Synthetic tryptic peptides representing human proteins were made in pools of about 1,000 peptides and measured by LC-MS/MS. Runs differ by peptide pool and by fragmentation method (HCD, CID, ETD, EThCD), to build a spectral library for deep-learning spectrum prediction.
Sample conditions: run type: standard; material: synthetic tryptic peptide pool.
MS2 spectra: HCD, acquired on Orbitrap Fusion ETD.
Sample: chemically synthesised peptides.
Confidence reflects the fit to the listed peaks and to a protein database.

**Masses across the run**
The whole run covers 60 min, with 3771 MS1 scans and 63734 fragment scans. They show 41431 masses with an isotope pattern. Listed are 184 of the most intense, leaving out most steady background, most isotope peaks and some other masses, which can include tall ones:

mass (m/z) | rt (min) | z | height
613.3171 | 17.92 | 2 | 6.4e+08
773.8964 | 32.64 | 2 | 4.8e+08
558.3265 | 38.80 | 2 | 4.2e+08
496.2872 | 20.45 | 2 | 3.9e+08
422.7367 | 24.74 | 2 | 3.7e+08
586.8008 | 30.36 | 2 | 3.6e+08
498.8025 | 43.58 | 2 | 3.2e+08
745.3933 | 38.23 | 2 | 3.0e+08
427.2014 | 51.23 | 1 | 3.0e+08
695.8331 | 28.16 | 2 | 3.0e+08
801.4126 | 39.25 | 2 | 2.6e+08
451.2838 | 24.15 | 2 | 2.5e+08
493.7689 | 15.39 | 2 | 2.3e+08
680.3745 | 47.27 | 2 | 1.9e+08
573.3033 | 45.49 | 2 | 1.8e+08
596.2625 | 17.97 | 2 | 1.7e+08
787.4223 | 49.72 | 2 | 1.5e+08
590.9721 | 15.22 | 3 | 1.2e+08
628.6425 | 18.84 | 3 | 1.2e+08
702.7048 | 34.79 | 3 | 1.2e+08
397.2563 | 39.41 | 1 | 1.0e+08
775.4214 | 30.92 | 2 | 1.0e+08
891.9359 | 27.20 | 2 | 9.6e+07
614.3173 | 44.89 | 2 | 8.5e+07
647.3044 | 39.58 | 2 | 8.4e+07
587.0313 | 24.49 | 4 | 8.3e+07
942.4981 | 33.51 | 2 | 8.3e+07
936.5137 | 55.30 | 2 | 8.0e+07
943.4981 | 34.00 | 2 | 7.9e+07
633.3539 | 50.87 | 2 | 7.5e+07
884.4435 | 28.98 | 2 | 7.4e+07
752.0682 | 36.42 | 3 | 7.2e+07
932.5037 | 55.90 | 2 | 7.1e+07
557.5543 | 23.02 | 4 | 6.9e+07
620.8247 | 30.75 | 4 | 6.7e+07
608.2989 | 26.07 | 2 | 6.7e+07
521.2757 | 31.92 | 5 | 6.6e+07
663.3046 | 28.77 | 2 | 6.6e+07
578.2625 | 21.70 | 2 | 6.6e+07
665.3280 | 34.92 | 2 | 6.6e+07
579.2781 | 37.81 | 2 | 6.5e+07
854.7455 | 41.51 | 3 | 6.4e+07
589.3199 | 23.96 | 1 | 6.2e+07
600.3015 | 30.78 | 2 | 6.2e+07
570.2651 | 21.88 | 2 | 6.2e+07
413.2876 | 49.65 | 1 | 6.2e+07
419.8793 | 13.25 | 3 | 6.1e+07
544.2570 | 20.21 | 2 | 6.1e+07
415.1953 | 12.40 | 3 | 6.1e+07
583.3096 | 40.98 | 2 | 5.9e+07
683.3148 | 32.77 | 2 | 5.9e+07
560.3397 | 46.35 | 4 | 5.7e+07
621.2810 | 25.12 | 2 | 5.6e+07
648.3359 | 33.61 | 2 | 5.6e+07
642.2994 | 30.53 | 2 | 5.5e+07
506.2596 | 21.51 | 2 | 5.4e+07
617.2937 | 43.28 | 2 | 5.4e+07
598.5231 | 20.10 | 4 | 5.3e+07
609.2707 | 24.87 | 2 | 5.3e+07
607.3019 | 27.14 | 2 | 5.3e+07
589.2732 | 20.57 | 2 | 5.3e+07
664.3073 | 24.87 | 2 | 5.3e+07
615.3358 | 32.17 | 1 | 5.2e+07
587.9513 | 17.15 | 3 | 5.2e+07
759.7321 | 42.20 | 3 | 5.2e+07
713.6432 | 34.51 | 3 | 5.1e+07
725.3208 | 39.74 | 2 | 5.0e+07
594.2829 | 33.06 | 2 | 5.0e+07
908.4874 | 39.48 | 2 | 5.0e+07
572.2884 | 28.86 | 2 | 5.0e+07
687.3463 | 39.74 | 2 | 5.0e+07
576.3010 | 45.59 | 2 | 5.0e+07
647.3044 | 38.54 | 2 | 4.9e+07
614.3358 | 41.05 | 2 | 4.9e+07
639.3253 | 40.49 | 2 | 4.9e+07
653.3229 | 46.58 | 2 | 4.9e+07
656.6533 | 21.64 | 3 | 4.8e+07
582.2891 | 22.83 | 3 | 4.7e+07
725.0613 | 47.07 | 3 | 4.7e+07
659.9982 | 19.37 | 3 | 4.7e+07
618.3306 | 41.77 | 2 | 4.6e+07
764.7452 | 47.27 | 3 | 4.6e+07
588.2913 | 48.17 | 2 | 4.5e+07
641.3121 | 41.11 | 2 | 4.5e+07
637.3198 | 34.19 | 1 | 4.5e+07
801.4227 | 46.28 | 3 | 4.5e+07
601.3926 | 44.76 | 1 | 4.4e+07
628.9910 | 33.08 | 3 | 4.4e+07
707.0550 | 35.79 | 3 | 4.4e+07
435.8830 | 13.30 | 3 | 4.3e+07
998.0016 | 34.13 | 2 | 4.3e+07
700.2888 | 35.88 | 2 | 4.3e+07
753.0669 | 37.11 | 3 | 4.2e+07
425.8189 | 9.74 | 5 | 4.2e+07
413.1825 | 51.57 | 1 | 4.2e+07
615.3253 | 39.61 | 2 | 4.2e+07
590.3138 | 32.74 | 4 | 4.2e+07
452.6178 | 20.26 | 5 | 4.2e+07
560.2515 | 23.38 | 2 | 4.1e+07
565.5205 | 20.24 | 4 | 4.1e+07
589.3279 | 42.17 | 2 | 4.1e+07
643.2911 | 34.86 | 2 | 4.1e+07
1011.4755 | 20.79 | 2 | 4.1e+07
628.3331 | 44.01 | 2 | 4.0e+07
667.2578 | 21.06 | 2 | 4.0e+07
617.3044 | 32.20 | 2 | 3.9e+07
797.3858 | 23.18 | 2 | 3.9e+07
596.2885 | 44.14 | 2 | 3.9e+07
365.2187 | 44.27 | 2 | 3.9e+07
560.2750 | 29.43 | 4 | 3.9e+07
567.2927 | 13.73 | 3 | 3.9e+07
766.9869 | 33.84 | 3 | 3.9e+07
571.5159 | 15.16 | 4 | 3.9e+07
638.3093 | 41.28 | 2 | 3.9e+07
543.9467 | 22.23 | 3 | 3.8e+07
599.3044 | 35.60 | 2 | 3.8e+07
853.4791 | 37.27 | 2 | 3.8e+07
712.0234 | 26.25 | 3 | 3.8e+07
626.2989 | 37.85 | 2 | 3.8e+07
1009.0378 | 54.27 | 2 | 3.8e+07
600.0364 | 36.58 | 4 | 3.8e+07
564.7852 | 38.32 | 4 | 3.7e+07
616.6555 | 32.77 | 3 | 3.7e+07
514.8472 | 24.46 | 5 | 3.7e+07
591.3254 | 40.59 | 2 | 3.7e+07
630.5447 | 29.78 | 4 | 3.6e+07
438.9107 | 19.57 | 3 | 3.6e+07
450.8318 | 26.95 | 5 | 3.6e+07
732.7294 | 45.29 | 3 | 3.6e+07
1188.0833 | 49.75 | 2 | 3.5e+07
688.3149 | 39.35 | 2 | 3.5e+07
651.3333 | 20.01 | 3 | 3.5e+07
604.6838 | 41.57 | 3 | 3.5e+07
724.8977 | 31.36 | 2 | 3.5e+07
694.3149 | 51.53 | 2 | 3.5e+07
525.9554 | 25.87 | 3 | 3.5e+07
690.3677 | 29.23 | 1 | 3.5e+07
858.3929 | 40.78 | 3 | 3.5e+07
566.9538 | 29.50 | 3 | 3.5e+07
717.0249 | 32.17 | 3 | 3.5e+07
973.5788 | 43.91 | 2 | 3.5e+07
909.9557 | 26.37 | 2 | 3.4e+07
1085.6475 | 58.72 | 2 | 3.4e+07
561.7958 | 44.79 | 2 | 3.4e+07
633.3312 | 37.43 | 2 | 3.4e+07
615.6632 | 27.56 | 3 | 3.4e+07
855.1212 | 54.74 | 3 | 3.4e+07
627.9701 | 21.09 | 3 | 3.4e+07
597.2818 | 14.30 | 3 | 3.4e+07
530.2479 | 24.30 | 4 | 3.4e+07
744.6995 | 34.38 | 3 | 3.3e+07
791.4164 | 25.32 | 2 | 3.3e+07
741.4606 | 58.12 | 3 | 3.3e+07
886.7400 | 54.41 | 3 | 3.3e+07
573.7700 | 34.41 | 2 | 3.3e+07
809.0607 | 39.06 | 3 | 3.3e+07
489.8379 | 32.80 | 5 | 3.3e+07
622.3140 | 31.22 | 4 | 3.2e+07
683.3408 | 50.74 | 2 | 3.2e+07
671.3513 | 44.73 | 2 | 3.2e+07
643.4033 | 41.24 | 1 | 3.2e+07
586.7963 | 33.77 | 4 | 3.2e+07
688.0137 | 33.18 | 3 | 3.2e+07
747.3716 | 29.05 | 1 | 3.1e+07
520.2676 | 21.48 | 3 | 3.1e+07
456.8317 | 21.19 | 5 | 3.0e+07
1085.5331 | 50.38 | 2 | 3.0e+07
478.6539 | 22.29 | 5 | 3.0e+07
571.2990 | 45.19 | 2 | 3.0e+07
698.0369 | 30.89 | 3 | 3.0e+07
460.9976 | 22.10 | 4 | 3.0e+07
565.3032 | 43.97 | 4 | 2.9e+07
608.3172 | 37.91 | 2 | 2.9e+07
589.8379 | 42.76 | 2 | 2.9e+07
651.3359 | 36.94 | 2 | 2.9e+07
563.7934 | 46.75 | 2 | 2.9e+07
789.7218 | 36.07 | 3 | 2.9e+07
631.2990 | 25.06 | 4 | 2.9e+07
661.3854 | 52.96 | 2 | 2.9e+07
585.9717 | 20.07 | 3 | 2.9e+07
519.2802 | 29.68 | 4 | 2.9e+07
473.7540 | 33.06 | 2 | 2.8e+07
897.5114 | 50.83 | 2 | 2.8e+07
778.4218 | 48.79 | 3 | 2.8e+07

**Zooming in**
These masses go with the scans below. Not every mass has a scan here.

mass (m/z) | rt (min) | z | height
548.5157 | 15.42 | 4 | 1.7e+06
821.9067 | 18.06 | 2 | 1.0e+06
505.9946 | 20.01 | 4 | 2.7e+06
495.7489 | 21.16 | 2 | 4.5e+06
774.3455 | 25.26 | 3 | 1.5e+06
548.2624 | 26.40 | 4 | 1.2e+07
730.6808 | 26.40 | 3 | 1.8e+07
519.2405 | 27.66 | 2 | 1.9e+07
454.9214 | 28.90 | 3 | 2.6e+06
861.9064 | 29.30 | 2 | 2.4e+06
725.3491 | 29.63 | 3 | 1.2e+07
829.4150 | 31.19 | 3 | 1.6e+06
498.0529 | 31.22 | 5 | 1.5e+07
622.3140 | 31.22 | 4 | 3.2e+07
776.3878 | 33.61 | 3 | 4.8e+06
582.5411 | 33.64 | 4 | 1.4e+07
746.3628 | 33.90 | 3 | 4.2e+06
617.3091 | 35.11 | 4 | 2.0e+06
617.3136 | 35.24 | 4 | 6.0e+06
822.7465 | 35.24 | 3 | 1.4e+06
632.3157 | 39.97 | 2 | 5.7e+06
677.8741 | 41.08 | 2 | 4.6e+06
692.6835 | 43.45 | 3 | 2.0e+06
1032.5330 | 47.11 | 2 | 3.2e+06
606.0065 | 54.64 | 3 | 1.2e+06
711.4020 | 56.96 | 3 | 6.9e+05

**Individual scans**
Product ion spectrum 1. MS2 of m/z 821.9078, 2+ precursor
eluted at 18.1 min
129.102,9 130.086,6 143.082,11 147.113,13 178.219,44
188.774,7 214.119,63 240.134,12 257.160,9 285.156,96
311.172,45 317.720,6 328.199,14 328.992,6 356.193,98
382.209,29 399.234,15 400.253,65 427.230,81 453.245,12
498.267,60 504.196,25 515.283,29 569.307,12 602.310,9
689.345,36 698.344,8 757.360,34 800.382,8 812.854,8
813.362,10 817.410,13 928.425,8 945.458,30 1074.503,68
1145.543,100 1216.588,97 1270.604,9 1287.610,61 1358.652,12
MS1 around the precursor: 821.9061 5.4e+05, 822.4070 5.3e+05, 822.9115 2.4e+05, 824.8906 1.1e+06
Fragment assignments:
  147.11 y1 +K
  400.25 y4 +GPV
  515.28 y5 +N(deam)
  602.31 y6 +S
  689.35 y7 +S
  817.41 y8 +Q
  945.46 y9 +Q
  1074.50 y10 +E
  1145.54 y11 +A
  1216.59 y12 +A
  1287.61 y13 +A
  1358.65 y14 +A
  143.08 b2 +AA
  214.12 b3 +A
  285.16 b4 +A
  356.19 b5 +A
  427.23 b6 +A
  498.27 b7 +A
  569.31 b8 +A
  698.34 b9 +E
  129.10 y1-H2O
  130.09 y1-NH3
  800.38 y8-NH3
  928.43 y9-NH3
  1270.60 y13-NH3
  257.16 a4
  328.20 a5
  399.23 a6
Top candidate: AAAAAAAAEQQSSN(deam)GPVK (0.99)

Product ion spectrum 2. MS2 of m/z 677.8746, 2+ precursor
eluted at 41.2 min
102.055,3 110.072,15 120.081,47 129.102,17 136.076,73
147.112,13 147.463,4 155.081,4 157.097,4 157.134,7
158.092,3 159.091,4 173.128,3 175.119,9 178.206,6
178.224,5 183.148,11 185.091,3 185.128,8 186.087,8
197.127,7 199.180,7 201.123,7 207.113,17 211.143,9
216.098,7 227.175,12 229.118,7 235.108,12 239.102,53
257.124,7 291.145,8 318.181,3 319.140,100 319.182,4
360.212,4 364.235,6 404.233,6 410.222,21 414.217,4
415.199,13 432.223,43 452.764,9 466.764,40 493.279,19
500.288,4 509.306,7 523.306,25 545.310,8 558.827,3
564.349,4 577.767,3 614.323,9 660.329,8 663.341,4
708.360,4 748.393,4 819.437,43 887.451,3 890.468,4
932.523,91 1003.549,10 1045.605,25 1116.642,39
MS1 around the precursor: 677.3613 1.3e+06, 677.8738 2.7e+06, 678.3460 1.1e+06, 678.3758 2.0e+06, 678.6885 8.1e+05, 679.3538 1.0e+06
Fragment assignments:
  239.10 y2 +YG
  227.18 b2 +LI
  364.24 b3 +H
  493.28 b4 +E
  748.39 b7 +PSA
  819.44 b8 +A
  410.22 b8++
  932.52 b9 +L
  466.76 b9++
  1045.61 b10 +L
  523.31 b10++
  1116.64 b11 +A
  558.83 b11++
  199.18 a2
  157.10 internal PS-CO
  157.13 internal AL-CO
  185.09 internal PS
  185.13 internal AL
  207.11 internal AY-CO
  235.11 internal AY
  102.06 E immonium
  110.07 H immonium
  136.08 Y immonium
Top candidate: LIHEPSAALLAYG (0.99)

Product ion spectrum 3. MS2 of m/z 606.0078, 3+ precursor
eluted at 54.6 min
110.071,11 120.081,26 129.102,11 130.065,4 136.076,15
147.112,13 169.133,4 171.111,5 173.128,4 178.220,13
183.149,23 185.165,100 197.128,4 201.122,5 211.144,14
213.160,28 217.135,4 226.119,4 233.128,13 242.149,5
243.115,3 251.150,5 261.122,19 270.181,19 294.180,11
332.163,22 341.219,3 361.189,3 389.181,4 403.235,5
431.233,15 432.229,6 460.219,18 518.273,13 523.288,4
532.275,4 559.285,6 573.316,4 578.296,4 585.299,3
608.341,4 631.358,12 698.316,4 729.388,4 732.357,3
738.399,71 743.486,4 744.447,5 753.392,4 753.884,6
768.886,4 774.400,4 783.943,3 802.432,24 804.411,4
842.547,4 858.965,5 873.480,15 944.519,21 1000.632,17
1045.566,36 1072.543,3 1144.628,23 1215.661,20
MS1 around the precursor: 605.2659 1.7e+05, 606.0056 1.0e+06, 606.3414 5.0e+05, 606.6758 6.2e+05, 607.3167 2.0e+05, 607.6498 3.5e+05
Fragment assignments:
  147.11 y1 +K
  294.18 y2 +F
  431.23 y3 +H
  518.27 y4 +S
  631.36 y5 +L
  744.45 y6 +L
  873.48 y7 +E
  944.52 y8 +A
  1045.57 y9 +T
  523.29 y9++
  1144.63 y10 +V
  1215.66 y11 +A
  608.34 y11++
  738.40 y13++ +PY
  802.43 y15++ +GA
  858.97 y16++ +I
  213.16 b2 +VI
  270.18 b3 +G
  341.22 b4 +A
  129.10 y1-H2O
  729.39 y13-H2O++
  185.17 a2
  171.11 internal IG
  173.13 internal VT-CO
  201.12 internal VT
  226.12 internal GAP
  233.13 internal PY-CO
  242.15 internal IGA
  261.12 internal PY
  332.16 internal APY
  389.18 internal GAPY
  532.28 internal PYAVT
  110.07 H immonium
  120.08 F immonium
  136.08 Y immonium
  432.23 y3 iso1
Top candidate: VIGAPYAVTAELLSHFK (0.99)

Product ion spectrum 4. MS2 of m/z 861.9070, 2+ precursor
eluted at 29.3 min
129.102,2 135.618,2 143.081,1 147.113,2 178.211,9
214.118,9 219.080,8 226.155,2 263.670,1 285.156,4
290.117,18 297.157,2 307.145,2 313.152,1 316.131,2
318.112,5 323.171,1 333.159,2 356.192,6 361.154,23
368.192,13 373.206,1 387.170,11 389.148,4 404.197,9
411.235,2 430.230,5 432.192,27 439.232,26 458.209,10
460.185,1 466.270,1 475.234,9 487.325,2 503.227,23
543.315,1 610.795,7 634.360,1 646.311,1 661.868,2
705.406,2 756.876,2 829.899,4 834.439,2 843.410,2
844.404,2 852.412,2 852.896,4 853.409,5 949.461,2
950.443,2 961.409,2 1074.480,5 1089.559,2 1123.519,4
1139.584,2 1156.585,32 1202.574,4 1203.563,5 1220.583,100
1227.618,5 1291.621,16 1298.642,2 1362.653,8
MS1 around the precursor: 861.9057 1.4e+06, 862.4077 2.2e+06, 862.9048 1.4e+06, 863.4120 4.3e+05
Fragment assignments:
  147.11 y1 +K
  487.33 y4 +NLI
  634.36 y5 +M(ox)
  705.41 y6 +A
  834.44 y7 +E
  949.46 y8 +D
  475.23 y8++
  1123.52 y10 +SS
  1220.58 y11 +P
  610.80 y11++
  1291.62 y12 +A
  646.31 y12++
  1362.65 y13 +A
  361.15 b4
  432.19 b5 +A
  503.23 b6 +A
  129.10 y1-H2O
  1156.59 y11-CH4SO
  1202.57 y11-H2O
  1203.56 y11-NH3
  1227.62 y12-CH4SO
  1298.64 y13-CH4SO
  333.16 a4
  404.20 a5
  829.90 precursor-CH4SO++
  852.90 precursor-H2O++
  143.08 internal AA
  219.08 internal AM(ox)
  853.41 precursor-H2O++ iso1
Top candidate: SAAMAAPSSDEAM(ox)NLIK (0.98)

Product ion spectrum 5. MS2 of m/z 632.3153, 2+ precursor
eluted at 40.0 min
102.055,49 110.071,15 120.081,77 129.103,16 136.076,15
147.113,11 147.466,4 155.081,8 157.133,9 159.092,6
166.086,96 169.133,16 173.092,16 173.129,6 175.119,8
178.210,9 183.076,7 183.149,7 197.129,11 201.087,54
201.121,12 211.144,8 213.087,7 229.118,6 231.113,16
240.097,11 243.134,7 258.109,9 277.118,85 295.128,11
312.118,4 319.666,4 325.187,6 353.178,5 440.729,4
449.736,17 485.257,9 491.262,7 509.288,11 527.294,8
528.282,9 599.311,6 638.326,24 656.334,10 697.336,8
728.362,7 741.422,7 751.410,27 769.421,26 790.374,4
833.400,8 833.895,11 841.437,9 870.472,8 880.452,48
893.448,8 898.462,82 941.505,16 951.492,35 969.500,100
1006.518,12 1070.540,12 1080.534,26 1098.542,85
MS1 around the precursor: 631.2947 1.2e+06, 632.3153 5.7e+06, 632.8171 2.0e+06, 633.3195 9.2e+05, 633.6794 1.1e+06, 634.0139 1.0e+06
Fragment assignments:
  166.09 y1 +F
  295.13 y2 +E
  1006.52 y8
  258.11 b2 +EQ
  527.29 b4 +LR
  656.33 b5 +E
  769.42 b6 +L
  898.46 b7 +E
  449.74 b7++
  969.50 b8 +A
  485.26 b8++
  1098.54 b9 +E
  277.12 y2-H2O
  240.10 b2-H2O
  353.18 b3-H2O
  509.29 b4-H2O
  638.33 b5-H2O
  319.67 b5-H2O++
  751.41 b6-H2O
  880.45 b7-H2O
  440.73 b7-H2O++
  951.49 b8-H2O
  1080.53 b9-H2O
  102.06 a1
  741.42 a6
  870.47 a7
  941.51 a8
  1070.54 a9
  173.09 internal EA-CO
  183.08 internal EA-H2O
  201.09 internal EA
  243.13 internal EL
  528.28 internal RELE
  120.08 F immonium
Top candidate: EQLRELEAEF (0.50); else EQIRELEAEF (0.50)
Leucine and isoleucine cannot be told apart here.

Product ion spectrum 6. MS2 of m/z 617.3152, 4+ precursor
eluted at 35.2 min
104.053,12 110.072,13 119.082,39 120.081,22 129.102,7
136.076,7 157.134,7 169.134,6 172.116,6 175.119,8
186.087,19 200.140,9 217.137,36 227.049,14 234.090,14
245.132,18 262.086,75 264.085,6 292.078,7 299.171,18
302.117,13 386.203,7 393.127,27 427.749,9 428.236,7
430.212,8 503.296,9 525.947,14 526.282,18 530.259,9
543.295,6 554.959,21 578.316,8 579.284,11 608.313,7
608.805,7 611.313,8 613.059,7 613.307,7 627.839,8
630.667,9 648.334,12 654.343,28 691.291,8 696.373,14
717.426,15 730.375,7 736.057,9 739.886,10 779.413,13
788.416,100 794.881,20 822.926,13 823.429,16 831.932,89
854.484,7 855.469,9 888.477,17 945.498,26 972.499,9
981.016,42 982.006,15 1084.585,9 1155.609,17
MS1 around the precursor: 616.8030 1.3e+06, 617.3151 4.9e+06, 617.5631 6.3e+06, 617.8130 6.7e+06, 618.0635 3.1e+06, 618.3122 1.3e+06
Fragment assignments:
  175.12 y1 +R
  503.30 y4 +NTL
  717.43 y6 +TL
  854.48 y7 +H
  427.75 y7++
  1084.59 y9 +TE
  1155.61 y10 +A
  578.32 y10++
  627.84 y11++ +V
  696.37 y12++ +H
  739.89 y13++ +S
  788.42 y14++ +P
  525.95 y14+++
  831.93 y15++ +S
  554.96 y15+++
  888.48 y16++ +I
  945.50 y17++ +N
  630.67 y17+++
  981.02 y18++ +A
  654.34 y18+++
  262.09 b2 +TC(cam)
  393.13 b3 +M
  691.29 b6 +IAN
  779.41 y14-H2O++
  822.93 y15-H2O++
  823.43 y15-NH3++
  972.50 y18-NH3++
  234.09 a2
  613.06 precursor-NH3++++
  186.09 internal AN
  217.14 internal MI-CO
  245.13 internal MI
  264.09 internal C(cam)M-CO
  292.08 internal C(cam)M
  299.17 internal IAN
  386.20 internal ANIS
  430.21 internal MIAN
  104.05 M immonium
  110.07 H immonium
  526.28 y14+++ iso1
  613.31 precursor-NH3++++ iso1
Top candidate: TC(cam)MIANISPSHVATEHTLNTLR (0.99)

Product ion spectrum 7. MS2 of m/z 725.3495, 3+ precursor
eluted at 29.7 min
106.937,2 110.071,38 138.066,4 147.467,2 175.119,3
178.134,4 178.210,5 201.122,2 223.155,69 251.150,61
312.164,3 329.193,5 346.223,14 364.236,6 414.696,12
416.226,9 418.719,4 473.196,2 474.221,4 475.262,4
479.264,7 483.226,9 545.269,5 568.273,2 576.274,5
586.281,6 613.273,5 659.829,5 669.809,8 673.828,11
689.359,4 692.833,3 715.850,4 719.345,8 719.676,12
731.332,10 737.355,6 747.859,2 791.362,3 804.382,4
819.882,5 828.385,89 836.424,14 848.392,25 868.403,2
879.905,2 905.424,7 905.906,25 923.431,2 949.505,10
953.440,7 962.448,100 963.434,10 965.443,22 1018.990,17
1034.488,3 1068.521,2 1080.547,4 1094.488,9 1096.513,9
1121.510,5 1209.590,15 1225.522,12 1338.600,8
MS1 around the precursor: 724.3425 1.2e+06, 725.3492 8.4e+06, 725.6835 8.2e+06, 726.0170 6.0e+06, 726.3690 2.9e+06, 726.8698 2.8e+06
Fragment assignments:
  175.12 y1 +R
  329.19 y3 +PG
  416.23 y4 +S
  545.27 y5 +E
  731.33 y7 +GE
  828.39 y8 +P
  414.70 y8++
  965.44 y9 +H
  483.23 y9++
  1094.49 y10 +E
  1225.52 y11 +M
  613.27 y11++
  1338.60 y12 +I
  669.81 y12++
  719.35 y13++ +V
  747.86 y14++ +G
  791.36 y15++ +S
  819.88 y16++ +G
  848.39 y17++ +G
  905.91 y18++ +D
  962.45 y19++ +L
  1018.99 y20++ +I
  251.15 b2 +HI
  364.24 b3 +L
  479.26 b4 +D
  737.36 b8
  836.42 b9 +V
  418.72 b9++
  949.51 b10 +I
  475.26 b10++
  1080.55 b11 +M
  1209.59 b12 +E
  673.83 b13++ +H
  879.91 b17++
  923.43 b18++ +S
  312.16 y3-NH3
  474.22 y9-H2O++
  953.44 y19-H2O++
  346.22 b3-H2O
  223.16 a2
  719.68 precursor-NH3+++
  110.07 H immonium
Top candidate: HILDGGSGVIMEHPGEESPGR (0.99)

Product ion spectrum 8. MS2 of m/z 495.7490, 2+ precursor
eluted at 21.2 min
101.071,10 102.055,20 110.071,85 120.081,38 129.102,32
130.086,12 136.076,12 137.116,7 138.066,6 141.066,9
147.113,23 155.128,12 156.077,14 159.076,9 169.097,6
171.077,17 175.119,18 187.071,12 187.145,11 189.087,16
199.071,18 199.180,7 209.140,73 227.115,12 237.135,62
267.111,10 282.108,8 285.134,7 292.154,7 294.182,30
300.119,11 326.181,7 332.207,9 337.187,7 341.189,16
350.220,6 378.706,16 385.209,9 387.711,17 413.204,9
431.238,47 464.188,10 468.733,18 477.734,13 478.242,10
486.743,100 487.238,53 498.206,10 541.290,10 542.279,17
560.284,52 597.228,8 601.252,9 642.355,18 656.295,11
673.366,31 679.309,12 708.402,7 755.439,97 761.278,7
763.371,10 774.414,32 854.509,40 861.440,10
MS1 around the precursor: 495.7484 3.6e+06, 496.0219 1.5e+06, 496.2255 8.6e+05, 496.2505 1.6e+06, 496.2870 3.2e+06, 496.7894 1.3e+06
Fragment assignments:
  147.11 y1 +K
  294.18 y2 +F
  431.24 y3 +H
  560.28 y4 +E
  673.37 y5 +L
  337.19 y5++
  774.41 y6 +T
  387.71 y6++
  861.44 y7 +S
  129.10 y1-H2O
  130.09 y1-NH3
  542.28 y4-H2O
  378.71 y6-H2O++
  199.07 b2-H2O
  300.12 b3-H2O
  413.20 b4-H2O
  679.31 b6-H2O
  102.06 a1
  189.09 a2
  486.74 precursor-H2O++
  487.24 precursor-NH3++
  267.11 internal EH
  285.13 internal HF
  110.07 H immonium
  120.08 F immonium
Top candidate: ESTLEHFK (0.99)

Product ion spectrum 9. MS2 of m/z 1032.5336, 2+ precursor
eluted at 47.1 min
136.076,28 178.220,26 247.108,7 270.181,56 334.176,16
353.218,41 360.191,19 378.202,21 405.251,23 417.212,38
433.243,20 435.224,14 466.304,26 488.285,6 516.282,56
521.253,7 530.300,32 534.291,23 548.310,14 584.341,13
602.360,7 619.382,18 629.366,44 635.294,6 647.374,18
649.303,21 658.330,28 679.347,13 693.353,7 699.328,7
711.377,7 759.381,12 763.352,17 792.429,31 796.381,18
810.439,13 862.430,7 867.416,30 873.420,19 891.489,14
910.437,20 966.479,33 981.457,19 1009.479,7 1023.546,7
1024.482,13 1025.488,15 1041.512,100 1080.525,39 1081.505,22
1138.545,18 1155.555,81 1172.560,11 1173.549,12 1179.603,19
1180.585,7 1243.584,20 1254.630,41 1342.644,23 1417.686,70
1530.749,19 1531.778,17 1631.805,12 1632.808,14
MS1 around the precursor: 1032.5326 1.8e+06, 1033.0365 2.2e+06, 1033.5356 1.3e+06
Fragment assignments:
  658.33 y6
  759.38 y7 +T
  873.42 y8 +N
  1041.51 y10 +PA
  1155.56 y11 +N
  1254.63 y12 +V
  1417.69 y13 +Y
  1530.75 y14 +I
  1631.81 y15 +T
  270.18 b3 +VGL
  433.24 b4 +Y
  534.29 b5 +T
  647.37 b6 +I
  810.44 b7 +Y
  1023.55 b9 +VN
  1024.48 y10-NH3
  516.28 b5-H2O
  629.37 b6-H2O
  792.43 b7-H2O
  891.49 b8-H2O
  405.25 a4
  619.38 a6
  334.18 internal GLY
  360.19 internal LYT-H2O
  378.20 internal LYT
  435.22 internal GLYT
  521.25 internal PANTH
  649.30 internal PANTHQ
  136.08 Y immonium
  1025.49 y10-NH3 iso1
  1531.78 y14 iso1
  1632.81 y15 iso1
Top candidate: VGLYTIYVNPANTHQFAVG (0.99)

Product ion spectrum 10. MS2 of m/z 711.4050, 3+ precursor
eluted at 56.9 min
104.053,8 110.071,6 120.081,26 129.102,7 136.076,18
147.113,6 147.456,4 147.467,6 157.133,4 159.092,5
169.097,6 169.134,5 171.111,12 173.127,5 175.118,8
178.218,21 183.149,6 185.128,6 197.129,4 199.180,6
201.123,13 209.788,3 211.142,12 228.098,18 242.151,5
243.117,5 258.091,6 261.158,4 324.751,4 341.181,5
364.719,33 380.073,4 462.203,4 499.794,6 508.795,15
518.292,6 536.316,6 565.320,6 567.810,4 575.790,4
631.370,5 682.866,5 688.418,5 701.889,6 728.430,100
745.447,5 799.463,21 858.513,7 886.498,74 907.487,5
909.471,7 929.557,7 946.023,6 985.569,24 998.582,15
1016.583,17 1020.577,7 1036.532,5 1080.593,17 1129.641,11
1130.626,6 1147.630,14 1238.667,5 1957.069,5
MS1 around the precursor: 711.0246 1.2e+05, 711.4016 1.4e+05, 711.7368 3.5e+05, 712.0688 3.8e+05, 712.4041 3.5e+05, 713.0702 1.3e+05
Fragment assignments:
  175.12 y1 +R
  518.29 y4 +ETL
  631.37 y5 +L
  728.43 y6 +P
  364.72 y6++
  799.46 y7 +A
  886.50 y8 +S
  985.57 y9 +V
  946.02 y18++
  171.11 b2 +LG
  242.15 b3 +A
  688.42 b7
  858.51 b9 +AV
  929.56 b10 +A
  1016.58 b11 +S
  508.80 b11++
  1147.63 b12 +M
  998.58 b11-H2O
  499.79 b11-H2O++
  565.32 b12-H2O++
  169.10 internal AP
  169.13 internal PV-CO
  183.15 internal PL-CO
  197.13 internal PV
  211.14 internal PL
  104.05 M immonium
  110.07 H immonium
Top candidate: LGAPVLHAVASMVSAPLETLR (0.99)

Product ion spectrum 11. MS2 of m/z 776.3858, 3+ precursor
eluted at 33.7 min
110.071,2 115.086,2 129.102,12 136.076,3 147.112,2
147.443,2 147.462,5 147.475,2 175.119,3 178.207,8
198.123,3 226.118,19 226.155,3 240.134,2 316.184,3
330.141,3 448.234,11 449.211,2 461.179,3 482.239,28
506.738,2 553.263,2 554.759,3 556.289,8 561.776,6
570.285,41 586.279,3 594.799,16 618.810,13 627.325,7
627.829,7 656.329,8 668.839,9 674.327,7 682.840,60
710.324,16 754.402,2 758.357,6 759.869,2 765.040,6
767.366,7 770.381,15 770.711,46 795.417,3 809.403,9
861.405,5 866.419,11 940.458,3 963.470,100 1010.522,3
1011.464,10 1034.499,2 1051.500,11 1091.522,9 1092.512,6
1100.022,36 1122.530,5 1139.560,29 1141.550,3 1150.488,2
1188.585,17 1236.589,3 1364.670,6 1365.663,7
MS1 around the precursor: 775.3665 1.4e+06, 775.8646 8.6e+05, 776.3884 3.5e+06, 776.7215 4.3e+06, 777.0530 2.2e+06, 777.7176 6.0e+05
Fragment assignments:
  175.12 y1 +R
  448.23 y3 +C(cam)L
  710.32 y5 +FD
  809.40 y6 +V
  866.42 y7 +G
  963.47 y8 +P
  482.24 y8++
  1091.52 y9 +Q
  1188.59 y10 +P
  594.80 y10++
  1051.50 y18++
  1100.02 y19++ +P
  226.16 b2 +KP
  656.33 b5 +C(cam)NR
  1010.52 b9
  1139.56 b10 +E
  570.29 b10++
  618.81 b11++ +P
  1364.67 b12 +Q
  682.84 b12++
  759.87 b14++ +PG
  940.46 b17++ +VFD
  586.28 y10-NH3++
  1122.53 b10-NH3
  561.78 b10-NH3++
  674.33 b12-NH3++
  1011.46 b18-H2O++
  770.38 precursor-H2O+++
  770.71 precursor-NH3+++
  198.12 internal PQ-CO
  226.12 internal PQ
  1092.51 y9 iso1
  1365.66 b12 iso1
Top candidate: KPC(cam)NRPSGLEPQPGVFDC(cam)LR (0.99)

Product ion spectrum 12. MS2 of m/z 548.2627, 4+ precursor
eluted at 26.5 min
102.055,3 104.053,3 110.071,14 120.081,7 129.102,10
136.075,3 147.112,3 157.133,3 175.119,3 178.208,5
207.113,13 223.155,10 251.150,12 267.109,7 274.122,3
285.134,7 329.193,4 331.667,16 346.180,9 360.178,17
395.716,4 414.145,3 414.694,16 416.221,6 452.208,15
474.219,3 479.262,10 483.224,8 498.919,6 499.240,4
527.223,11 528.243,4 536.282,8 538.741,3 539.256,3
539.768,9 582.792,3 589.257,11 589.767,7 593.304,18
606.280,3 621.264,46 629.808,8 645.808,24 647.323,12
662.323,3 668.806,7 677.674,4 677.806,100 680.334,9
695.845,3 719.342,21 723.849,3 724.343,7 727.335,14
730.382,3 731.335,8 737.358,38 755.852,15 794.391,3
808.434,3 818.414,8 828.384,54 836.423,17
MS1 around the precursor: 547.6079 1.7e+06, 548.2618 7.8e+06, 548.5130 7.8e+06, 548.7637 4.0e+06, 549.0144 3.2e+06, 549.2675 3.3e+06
Compared with scan 7, the neutral mass is about 16.00 Da heavier. Recurring here: that scan's b9, y1, y3, y4, y7, y8, y8++ and y9++. Moved by the same mass, divided by the ion's charge: scan 7's y11++ to 621.26, y12++ to 677.81, y13++ to 727.34, y14++ to 755.85.
Fragment assignments:
  175.12 y1 +R
  329.19 y3 +PG
  416.22 y4 +S
  731.34 y7 +GEE
  828.38 y8 +P
  414.69 y8++
  483.22 y9++ +H
  621.26 y11++ +M(ox)E
  677.81 y12++ +I
  452.21 y12+++
  727.34 y13++ +V
  755.85 y14++ +G
  251.15 b2 +HI
  479.26 b4 +LD
  536.28 b5 +G
  593.30 b6 +G
  680.33 b7 +S
  737.36 b8 +G
  836.42 b9 +V
  528.24 y5-NH3
  474.22 y9-H2O++
  538.74 y10-H2O++
  589.26 y11-CH4SO++
  645.81 y12-CH4SO++
  668.81 y12-H2O++
  723.85 y14-CH4SO++
  662.32 b7-H2O
  331.67 b7-H2O++
  719.34 b8-H2O
  360.18 b8-H2O++
  818.41 b9-H2O
  539.77 b11-H2O++
  223.16 a2
  808.43 a9
  267.11 internal EH
  414.15 internal M(ox)EH
  527.22 internal IM(ox)EH
  102.06 E immonium
  104.05 M immonium
  110.07 H immonium
  589.77 y11-CH4SO++ iso1
Top candidate: HILDGGSGVIM(ox)EHPGEESPGR (0.99)

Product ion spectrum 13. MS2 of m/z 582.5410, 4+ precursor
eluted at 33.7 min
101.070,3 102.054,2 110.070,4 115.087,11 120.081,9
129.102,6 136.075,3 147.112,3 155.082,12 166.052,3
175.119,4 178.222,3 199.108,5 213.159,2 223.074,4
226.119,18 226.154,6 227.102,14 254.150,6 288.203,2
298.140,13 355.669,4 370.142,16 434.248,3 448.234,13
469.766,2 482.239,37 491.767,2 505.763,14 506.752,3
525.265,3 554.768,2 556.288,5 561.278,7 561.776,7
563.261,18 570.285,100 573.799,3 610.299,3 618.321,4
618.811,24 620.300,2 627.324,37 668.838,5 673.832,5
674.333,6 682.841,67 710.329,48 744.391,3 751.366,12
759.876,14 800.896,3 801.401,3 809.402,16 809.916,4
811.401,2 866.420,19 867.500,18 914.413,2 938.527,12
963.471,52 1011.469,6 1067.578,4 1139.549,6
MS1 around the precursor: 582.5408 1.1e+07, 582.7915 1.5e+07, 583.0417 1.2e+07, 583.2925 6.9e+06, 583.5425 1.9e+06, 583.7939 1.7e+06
Same neutral mass as scan 11, at another charge and at about the same time. Shared peaks include that scan's b14++, y1, y3, y5, y6, y7, y8 and y8++.
Fragment assignments:
  175.12 y1 +R
  288.20 y2 +L
  448.23 y3 +C(cam)
  563.26 y4 +D
  710.33 y5 +F
  355.67 y5++
  809.40 y6 +V
  866.42 y7 +G
  963.47 y8 +P
  482.24 y8++
  226.15 b2 +KP
  505.76 b9++
  570.29 b10++ +E
  618.81 b11++ +P
  682.84 b12++ +Q
  759.88 b14++ +PG
  561.28 b10-H2O++
  561.78 b10-NH3++
  610.30 b11-NH3++
  673.83 b12-H2O++
  674.33 b12-NH3++
  751.37 b14-NH3++
  800.90 b15-NH3++
  1011.47 b18-H2O++
  155.08 internal PG
  199.11 internal EP-CO
  226.12 internal PQ
  227.10 internal EP
  254.15 internal PGV
  101.07 Q immonium
  102.05 E immonium
  120.08 F immonium
  801.40 b15-NH3++ iso1
Top candidate: KPC(cam)NRPSGLEPQPGVFDC(cam)LR (0.99)

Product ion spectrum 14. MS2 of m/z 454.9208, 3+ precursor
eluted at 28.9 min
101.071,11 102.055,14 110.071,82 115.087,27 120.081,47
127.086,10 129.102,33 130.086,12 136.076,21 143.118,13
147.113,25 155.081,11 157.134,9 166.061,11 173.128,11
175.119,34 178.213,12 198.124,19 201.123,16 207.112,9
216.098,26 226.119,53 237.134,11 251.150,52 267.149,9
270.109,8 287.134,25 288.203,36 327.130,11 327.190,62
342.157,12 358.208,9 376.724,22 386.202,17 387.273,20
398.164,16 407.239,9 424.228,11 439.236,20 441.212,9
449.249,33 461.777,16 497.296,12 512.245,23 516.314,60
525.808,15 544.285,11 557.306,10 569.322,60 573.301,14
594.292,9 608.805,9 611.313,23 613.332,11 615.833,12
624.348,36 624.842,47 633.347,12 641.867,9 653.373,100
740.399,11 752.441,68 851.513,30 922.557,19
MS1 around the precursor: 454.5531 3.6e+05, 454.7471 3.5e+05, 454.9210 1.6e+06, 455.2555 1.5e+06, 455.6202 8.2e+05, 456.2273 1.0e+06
Fragment assignments:
  175.12 y1 +R
  387.27 y3 +IV
  516.31 y4 +E
  653.37 y5 +H
  327.19 y5++
  752.44 y6 +V
  376.72 y6++
  851.51 y7 +V
  461.78 y8++ +A
  497.30 y9++ +A
  525.81 y10++ +G
  569.32 y11++ +S
  633.35 y12++ +Q
  226.12 b2 +PQ
  441.21 b5 +SGA
  512.25 b6 +A
  611.31 b7 +V
  424.23 b9++ +VH
  624.35 y12-H2O++
  624.84 y12-NH3++
  594.29 b7-NH3
  198.12 a2
  449.25 precursor-NH3+++
  216.10 internal QS
  237.13 internal VH
  287.13 internal SGAA
  407.24 internal AVVH
  101.07 Q immonium
  102.06 E immonium
  110.07 H immonium
Top candidate: PQSGAAVVHEIVR (0.99)

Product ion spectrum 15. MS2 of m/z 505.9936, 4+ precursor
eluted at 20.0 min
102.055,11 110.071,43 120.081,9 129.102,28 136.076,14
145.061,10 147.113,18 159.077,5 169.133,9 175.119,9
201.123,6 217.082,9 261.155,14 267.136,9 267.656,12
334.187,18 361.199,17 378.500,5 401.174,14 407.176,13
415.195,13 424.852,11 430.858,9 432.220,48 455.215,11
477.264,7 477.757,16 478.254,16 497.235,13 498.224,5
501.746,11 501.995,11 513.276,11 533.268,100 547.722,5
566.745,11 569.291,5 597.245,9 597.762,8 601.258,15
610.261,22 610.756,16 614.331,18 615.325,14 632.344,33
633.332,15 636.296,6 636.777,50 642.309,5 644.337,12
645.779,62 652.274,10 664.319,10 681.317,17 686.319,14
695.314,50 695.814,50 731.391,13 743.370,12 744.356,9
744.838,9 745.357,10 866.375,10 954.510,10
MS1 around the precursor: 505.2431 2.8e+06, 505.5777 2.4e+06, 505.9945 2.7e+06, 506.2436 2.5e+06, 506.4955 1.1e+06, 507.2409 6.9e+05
Fragment assignments:
  147.11 y1 +K
  261.16 y2 +N
  432.22 y4 +GN
  533.27 y5 +T
  267.14 y5++
  632.34 y6 +V
  664.32 y13++
  334.19 b3 +PVH
  267.66 b5++ +LS
  866.38 b8 +C(cam)GD
  498.22 b9++ +E
  566.75 b10++ +H
  610.26 b11++ +S
  407.18 b11+++
  645.78 b12++ +A
  430.86 b12+++
  695.31 b13++ +V
  744.84 b14++ +V
  129.10 y1-H2O
  415.20 y4-NH3
  614.33 y6-H2O
  569.29 y11-H2O++
  601.26 b11-H2O++
  636.78 b12-H2O++
  686.32 b13-H2O++
  169.13 a2
  159.08 internal SA
  201.12 internal LS
  102.06 E immonium
  110.07 H immonium
  610.76 b11++ iso1
  615.33 y6-H2O iso1
  695.81 b13++ iso1
Top candidate: PVHLSC(cam)GDEHSAVVTGNNK (0.99)

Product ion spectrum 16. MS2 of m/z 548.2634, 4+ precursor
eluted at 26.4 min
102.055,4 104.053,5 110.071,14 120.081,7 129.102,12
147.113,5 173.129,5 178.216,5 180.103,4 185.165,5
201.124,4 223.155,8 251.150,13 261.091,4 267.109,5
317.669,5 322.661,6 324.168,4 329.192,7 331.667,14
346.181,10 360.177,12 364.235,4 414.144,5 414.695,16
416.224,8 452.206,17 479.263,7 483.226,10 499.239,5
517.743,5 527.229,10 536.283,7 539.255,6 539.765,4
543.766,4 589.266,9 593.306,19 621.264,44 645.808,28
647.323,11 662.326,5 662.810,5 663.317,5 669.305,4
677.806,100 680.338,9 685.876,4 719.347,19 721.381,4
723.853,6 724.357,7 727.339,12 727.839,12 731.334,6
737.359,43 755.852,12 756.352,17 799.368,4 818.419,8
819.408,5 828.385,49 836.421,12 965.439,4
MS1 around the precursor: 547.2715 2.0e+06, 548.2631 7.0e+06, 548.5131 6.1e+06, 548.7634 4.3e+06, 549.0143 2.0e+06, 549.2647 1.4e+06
Same precursor as scan 12 and at about the same time. The peaks in common include that scan's y8, y8++, y9++, y11++, y12++, y12+++, y13++ and y14++.
Fragment assignments:
  329.19 y3 +PGR
  416.22 y4 +S
  731.33 y7 +GEE
  828.39 y8 +P
  414.70 y8++
  965.44 y9 +H
  483.23 y9++
  621.26 y11++ +M(ox)E
  677.81 y12++ +I
  452.21 y12+++
  727.34 y13++ +V
  755.85 y14++ +G
  799.37 y15++ +S
  251.15 b2 +HI
  364.24 b3 +L
  479.26 b4 +D
  536.28 b5 +G
  593.31 b6 +G
  680.34 b7 +S
  737.36 b8 +G
  836.42 b9 +V
  589.27 y11-CH4SO++
  645.81 y12-CH4SO++
  723.85 y14-CH4SO++
  662.33 b7-H2O
  331.67 b7-H2O++
  719.35 b8-H2O
  360.18 b8-H2O++
  818.42 b9-H2O
  539.77 b11-H2O++
  223.16 a2
  543.77 precursor-H2O++++
  267.11 internal EH
  414.14 internal M(ox)EH
  527.23 internal IM(ox)EH
  102.06 E immonium
  104.05 M immonium
  110.07 H immonium
  724.36 y14-CH4SO++ iso1
  727.84 y13++ iso1
  756.35 y14++ iso1
Top candidate: HILDGGSGVIM(ox)EHPGEESPGR (0.99)

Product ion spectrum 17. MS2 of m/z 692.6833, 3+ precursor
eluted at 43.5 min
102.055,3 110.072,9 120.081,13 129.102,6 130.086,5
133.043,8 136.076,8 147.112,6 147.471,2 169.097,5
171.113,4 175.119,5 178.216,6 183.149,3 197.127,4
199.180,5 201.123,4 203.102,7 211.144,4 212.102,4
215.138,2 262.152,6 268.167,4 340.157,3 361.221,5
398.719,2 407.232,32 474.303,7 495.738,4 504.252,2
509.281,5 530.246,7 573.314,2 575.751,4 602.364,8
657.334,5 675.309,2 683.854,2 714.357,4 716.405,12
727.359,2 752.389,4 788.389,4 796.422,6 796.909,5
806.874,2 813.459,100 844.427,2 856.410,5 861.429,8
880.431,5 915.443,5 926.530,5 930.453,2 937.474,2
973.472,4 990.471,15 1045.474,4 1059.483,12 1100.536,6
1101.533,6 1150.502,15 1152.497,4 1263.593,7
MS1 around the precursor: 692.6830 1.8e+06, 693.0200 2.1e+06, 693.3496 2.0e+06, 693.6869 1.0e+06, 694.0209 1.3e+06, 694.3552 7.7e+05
Fragment assignments:
  175.12 y1 +R
  262.15 y2 +S
  361.22 y3 +V
  474.30 y4 +L
  602.36 y5 +Q
  716.41 y6 +N
  813.46 y7 +P
  407.23 y7++
  926.53 y8 +L
  937.47 y16++
  203.10 b2 +TT
  657.33 b6
  714.36 b7 +G
  861.43 b8 +F
  990.47 b9 +E
  495.74 b9++
  1150.50 b10 +C(cam)
  575.75 b10++
  1263.59 b11 +L
  796.42 y7-NH3
  398.72 y7-NH3++
  171.11 internal IG
  183.15 internal LP-CO
  197.13 internal TI-H2O
  211.14 internal LP
  212.10 internal PN
  215.14 internal TI
  340.16 internal PNQ
  102.06 E immonium
  110.07 H immonium
  120.08 F immonium
  133.04 C(cam) immonium
Top candidate: TTIGHFGFEC(cam)LPNQLVSR (0.99)

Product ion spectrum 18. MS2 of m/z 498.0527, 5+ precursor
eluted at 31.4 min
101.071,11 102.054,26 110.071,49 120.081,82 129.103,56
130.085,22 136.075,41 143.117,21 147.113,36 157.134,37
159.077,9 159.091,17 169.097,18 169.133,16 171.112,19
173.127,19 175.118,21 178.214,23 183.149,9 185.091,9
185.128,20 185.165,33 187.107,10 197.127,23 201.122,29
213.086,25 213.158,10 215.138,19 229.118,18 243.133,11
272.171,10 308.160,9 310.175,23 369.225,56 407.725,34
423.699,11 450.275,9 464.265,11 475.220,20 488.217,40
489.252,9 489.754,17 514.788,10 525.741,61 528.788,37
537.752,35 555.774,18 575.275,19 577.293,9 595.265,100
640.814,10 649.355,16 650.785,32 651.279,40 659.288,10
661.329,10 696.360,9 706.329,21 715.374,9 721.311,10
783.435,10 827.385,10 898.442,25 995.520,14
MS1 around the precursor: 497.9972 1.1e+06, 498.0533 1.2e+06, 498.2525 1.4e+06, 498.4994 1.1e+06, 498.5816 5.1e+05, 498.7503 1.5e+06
Fragment assignments:
  175.12 y1 +R
  272.17 y2 +P
  423.70 y6++
  488.22 y7++ +E
  537.75 y8++ +V
  595.27 y9++ +D
  659.29 y10++ +Q
  715.37 b6
  407.73 b7++ +V
  464.27 b8++ +I
  528.79 b9++ +E
  649.36 b11++ +LQ
  650.79 y10-NH3++
  101.07 Q immonium
  102.05 E immonium
  651.28 y10-NH3++ iso1
Top candidate: RDSKVEVIELQDVEC(cam)EERPR (0.99)

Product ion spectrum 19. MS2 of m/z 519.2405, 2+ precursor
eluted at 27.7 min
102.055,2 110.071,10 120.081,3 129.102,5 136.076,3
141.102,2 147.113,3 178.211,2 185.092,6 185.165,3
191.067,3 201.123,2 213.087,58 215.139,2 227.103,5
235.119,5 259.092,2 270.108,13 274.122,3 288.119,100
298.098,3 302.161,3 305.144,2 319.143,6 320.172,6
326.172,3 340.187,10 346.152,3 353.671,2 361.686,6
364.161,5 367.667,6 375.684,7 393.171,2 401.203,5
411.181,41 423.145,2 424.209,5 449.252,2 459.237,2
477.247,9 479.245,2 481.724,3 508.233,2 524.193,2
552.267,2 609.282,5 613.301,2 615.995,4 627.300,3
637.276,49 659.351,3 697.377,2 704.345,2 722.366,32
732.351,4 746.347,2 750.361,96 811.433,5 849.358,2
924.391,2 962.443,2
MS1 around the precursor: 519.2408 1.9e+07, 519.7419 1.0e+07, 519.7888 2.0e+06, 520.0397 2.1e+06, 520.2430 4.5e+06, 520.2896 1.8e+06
Fragment assignments:
  191.07 y2 +DG
  288.12 y3 +P
  401.20 y4 +L
  627.30 y6 +PE
  924.39 y8 +C(cam)H
  274.12 b2 +LC(cam)
  411.18 b3 +H
  508.23 b4 +P
  637.28 b5 +E
  319.14 b5++
  750.36 b6 +L
  375.68 b6++
  424.21 b7++ +P
  962.44 b8 +D
  481.72 b8++
  270.11 y3-H2O
  609.28 y6-H2O
  746.35 y7-H2O
  393.17 b3-H2O
  732.35 b6-H2O
  722.37 a6
  185.09 internal PD-CO
  213.09 internal PD
  227.10 internal PE
  235.12 internal HP
  298.10 internal C(cam)H
  326.17 internal LPD
  340.19 internal PEL
  346.15 internal HPE-H2O
  364.16 internal HPE
  477.25 internal HPEL
  524.19 internal C(cam)HPE
  552.27 internal PELPD
  102.06 E immonium
  110.07 H immonium
Top candidate: LC(cam)HPELPDG (0.99)

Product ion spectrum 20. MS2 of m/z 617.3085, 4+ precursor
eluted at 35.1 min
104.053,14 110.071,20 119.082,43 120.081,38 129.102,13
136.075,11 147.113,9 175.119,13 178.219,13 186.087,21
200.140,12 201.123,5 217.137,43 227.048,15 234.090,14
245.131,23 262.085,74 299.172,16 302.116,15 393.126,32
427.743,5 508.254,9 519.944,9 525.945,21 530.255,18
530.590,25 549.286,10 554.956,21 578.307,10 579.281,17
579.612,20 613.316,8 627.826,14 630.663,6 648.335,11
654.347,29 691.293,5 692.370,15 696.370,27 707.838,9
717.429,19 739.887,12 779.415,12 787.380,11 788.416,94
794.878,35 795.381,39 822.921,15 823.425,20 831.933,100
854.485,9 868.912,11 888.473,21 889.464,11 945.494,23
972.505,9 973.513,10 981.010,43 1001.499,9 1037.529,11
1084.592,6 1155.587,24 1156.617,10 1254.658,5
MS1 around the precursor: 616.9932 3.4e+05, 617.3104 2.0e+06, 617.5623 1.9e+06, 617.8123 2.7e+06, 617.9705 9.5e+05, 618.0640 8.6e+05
The same precursor as scan 6 and at about the same time. The peaks in common include that scan's y14+++, y15++, y15+++, y16++, y17++, y17+++, y18++ and y18+++.
Fragment assignments:
  175.12 y1 +R
  717.43 y6
  854.49 y7 +H
  427.74 y7++
  578.31 y10++ +ATE
  1254.66 y11 +V
  696.37 y12++ +H
  739.89 y13++ +S
  788.42 y14++ +P
  525.95 y14+++
  831.93 y15++ +S
  554.96 y15+++
  888.47 y16++ +I
  945.49 y17++ +N
  630.66 y17+++
  981.01 y18++ +A
  654.35 y18+++
  262.09 b2 +TC(cam)
  393.13 b3 +M
  691.29 b6 +IAN
  779.42 y14-H2O++
  822.92 y15-H2O++
  823.43 y15-NH3++
  972.51 y18-NH3++
  234.09 a2
  186.09 internal AN
  201.12 internal IS
  217.14 internal MI-CO
  245.13 internal MI
  299.17 internal IAN
  104.05 M immonium
  110.07 H immonium
Top candidate: TC(cam)MIANISPSHVATEHTLNTLR (0.90)

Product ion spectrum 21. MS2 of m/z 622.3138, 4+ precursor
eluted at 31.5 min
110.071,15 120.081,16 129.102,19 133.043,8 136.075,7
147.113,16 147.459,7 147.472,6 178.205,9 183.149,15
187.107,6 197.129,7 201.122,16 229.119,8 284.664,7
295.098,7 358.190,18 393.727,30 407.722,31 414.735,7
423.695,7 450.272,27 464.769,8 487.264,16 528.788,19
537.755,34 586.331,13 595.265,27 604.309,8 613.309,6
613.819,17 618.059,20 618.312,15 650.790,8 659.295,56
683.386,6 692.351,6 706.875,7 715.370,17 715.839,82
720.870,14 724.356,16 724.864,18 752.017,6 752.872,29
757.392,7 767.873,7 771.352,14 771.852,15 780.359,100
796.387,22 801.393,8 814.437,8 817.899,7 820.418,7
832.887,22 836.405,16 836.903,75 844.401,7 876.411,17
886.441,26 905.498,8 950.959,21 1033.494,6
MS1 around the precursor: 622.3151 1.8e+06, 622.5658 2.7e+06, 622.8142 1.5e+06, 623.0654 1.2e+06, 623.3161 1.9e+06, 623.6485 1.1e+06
Same neutral mass as scan 18, in a different charge state and at about the same time. Shared peaks include that scan's b6, b7++, b9++, y6++, y8++, y9++ and y10++.
Fragment assignments:
  423.70 y6++
  537.76 y8++ +VE
  595.27 y9++ +D
  659.30 y10++ +Q
  715.84 y11++ +L
  780.36 y12++ +E
  836.90 y13++ +I
  886.44 y14++ +V
  950.96 y15++ +E
  487.26 b4
  586.33 b5 +V
  715.37 b6 +E
  358.19 b6++
  814.44 b7 +V
  407.72 b7++
  528.79 b9++ +IE
  706.88 b12++ +LQD
  650.79 y10-NH3++
  771.85 y12-NH3++
  284.66 b5-H2O++
  618.06 precursor-NH3++++
  201.12 internal VE-CO
  229.12 internal VE
  133.04 C(cam) immonium
  618.31 precursor-NH3++++ iso1
Top candidate: RDSKVEVIELQDVEC(cam)EERPR (0.99)

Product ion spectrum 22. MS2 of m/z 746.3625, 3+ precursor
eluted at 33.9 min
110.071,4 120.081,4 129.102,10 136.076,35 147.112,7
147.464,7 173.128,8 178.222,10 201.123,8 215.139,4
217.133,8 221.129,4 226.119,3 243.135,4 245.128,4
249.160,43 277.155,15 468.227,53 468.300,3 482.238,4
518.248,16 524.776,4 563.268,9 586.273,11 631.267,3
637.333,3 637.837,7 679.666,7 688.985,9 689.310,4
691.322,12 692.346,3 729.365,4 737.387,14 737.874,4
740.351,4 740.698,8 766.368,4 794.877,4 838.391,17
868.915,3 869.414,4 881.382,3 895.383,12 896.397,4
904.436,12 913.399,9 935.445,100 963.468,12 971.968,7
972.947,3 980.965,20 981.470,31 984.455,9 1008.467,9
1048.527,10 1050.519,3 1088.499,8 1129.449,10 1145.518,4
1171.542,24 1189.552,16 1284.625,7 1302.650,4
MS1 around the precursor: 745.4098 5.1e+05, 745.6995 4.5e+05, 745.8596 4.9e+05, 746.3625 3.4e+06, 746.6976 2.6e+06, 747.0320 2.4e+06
Fragment assignments:
  147.11 y1 +K
  563.27 y5
  691.32 y6 +Q
  838.39 y7 +F
  935.45 y8 +P
  468.23 y8++
  1048.53 y9 +I
  524.78 y9++
  766.37 y14++
  980.97 y18++
  277.16 b2 +YI
  1088.50 b10
  1189.55 b11 +T
  129.10 y1-H2O
  971.97 y18-H2O++
  689.31 b6-NH3
  913.40 b8-NH3
  1171.54 b11-H2O
  586.27 b11-H2O++
  1284.63 b12-H2O
  249.16 a2
  740.35 precursor-H2O+++
  215.14 internal TI
  217.13 internal PF-CO
  245.13 internal PF
  631.27 internal PFQEE
  110.07 H immonium
  120.08 F immonium
  136.08 Y immonium
  740.70 precursor-H2O+++ iso1
  981.47 y18++ iso1
Top candidate: YINSDLHSSATIPFQEEGTK (0.90)

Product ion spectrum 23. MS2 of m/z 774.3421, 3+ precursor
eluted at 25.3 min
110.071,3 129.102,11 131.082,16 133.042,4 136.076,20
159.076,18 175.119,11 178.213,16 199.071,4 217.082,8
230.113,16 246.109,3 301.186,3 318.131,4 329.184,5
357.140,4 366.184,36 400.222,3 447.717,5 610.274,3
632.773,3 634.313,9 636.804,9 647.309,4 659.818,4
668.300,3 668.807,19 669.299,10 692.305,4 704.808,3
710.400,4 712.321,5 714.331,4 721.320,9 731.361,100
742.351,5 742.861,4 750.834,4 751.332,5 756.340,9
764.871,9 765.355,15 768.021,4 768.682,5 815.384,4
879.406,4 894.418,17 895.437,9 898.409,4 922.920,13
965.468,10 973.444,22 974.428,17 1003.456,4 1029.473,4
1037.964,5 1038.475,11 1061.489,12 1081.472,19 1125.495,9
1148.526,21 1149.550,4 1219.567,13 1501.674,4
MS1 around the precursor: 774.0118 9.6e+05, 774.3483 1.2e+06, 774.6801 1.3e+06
Fragment assignments:
  131.08 y2++ +NK
  750.83 y12++
  879.41 y14++ +EK
  922.92 y15++ +S
  973.44 y16++ +T
  1037.96 y17++ +E
  692.31 y17+++
  1081.47 y18++ +S
  721.32 y18+++
  159.08 b2 +SA
  246.11 b3 +S
  756.34 b13++
  129.10 y1-H2O
  357.14 b4-H2O
  768.02 precursor-H2O+++
  318.13 internal SET
  133.04 C(cam) immonium
  136.08 Y immonium
  751.33 y12++ iso1
  1038.48 y17++ iso1
Top candidate: SASETSEKRPFMC(cam)AYPGC(cam)NK as its M+1 isotope (0.65); else another sequence or form (0.35)

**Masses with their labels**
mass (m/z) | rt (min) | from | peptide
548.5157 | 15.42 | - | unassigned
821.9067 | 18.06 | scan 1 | AAAAAAAAEQQSSN(deam)GPVK
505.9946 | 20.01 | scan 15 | PVHLSC(cam)GDEHSAVVTGNNK
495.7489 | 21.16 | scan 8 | ESTLEHFK
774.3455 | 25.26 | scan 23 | SASETSEKRPFMC(cam)AYPGC(cam)NK as its M+1 isotope (uncertain)
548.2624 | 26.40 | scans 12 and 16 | HILDGGSGVIM(ox)EHPGEESPGR
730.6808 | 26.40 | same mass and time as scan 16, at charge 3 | HILDGGSGVIM(ox)EHPGEESPGR
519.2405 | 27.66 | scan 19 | LC(cam)HPELPDG
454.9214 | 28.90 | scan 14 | PQSGAAVVHEIVR
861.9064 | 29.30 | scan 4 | SAAMAAPSSDEAM(ox)NLIK
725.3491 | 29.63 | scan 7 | HILDGGSGVIMEHPGEESPGR
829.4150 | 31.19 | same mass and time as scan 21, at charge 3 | RDSKVEVIELQDVEC(cam)EERPR
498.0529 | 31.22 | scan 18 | RDSKVEVIELQDVEC(cam)EERPR
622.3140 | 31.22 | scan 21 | RDSKVEVIELQDVEC(cam)EERPR
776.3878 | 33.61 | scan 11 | KPC(cam)NRPSGLEPQPGVFDC(cam)LR
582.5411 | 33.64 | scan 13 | KPC(cam)NRPSGLEPQPGVFDC(cam)LR
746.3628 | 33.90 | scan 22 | YINSDLHSSATIPFQEEGTK
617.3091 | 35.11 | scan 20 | TC(cam)MIANISPSHVATEHTLNTLR
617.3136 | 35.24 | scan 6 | TC(cam)MIANISPSHVATEHTLNTLR
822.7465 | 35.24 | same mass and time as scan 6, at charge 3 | TC(cam)MIANISPSHVATEHTLNTLR
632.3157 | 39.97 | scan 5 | EQLRELEAEF (I or L uncertain)
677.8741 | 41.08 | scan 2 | LIHEPSAALLAYG
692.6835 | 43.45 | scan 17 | TTIGHFGFEC(cam)LPNQLVSR
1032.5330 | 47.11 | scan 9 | VGLYTIYVNPANTHQFAVG
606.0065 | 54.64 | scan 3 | VIGAPYAVTAELLSHFK
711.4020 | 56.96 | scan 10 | LGAPVLHAVASMVSAPLETLR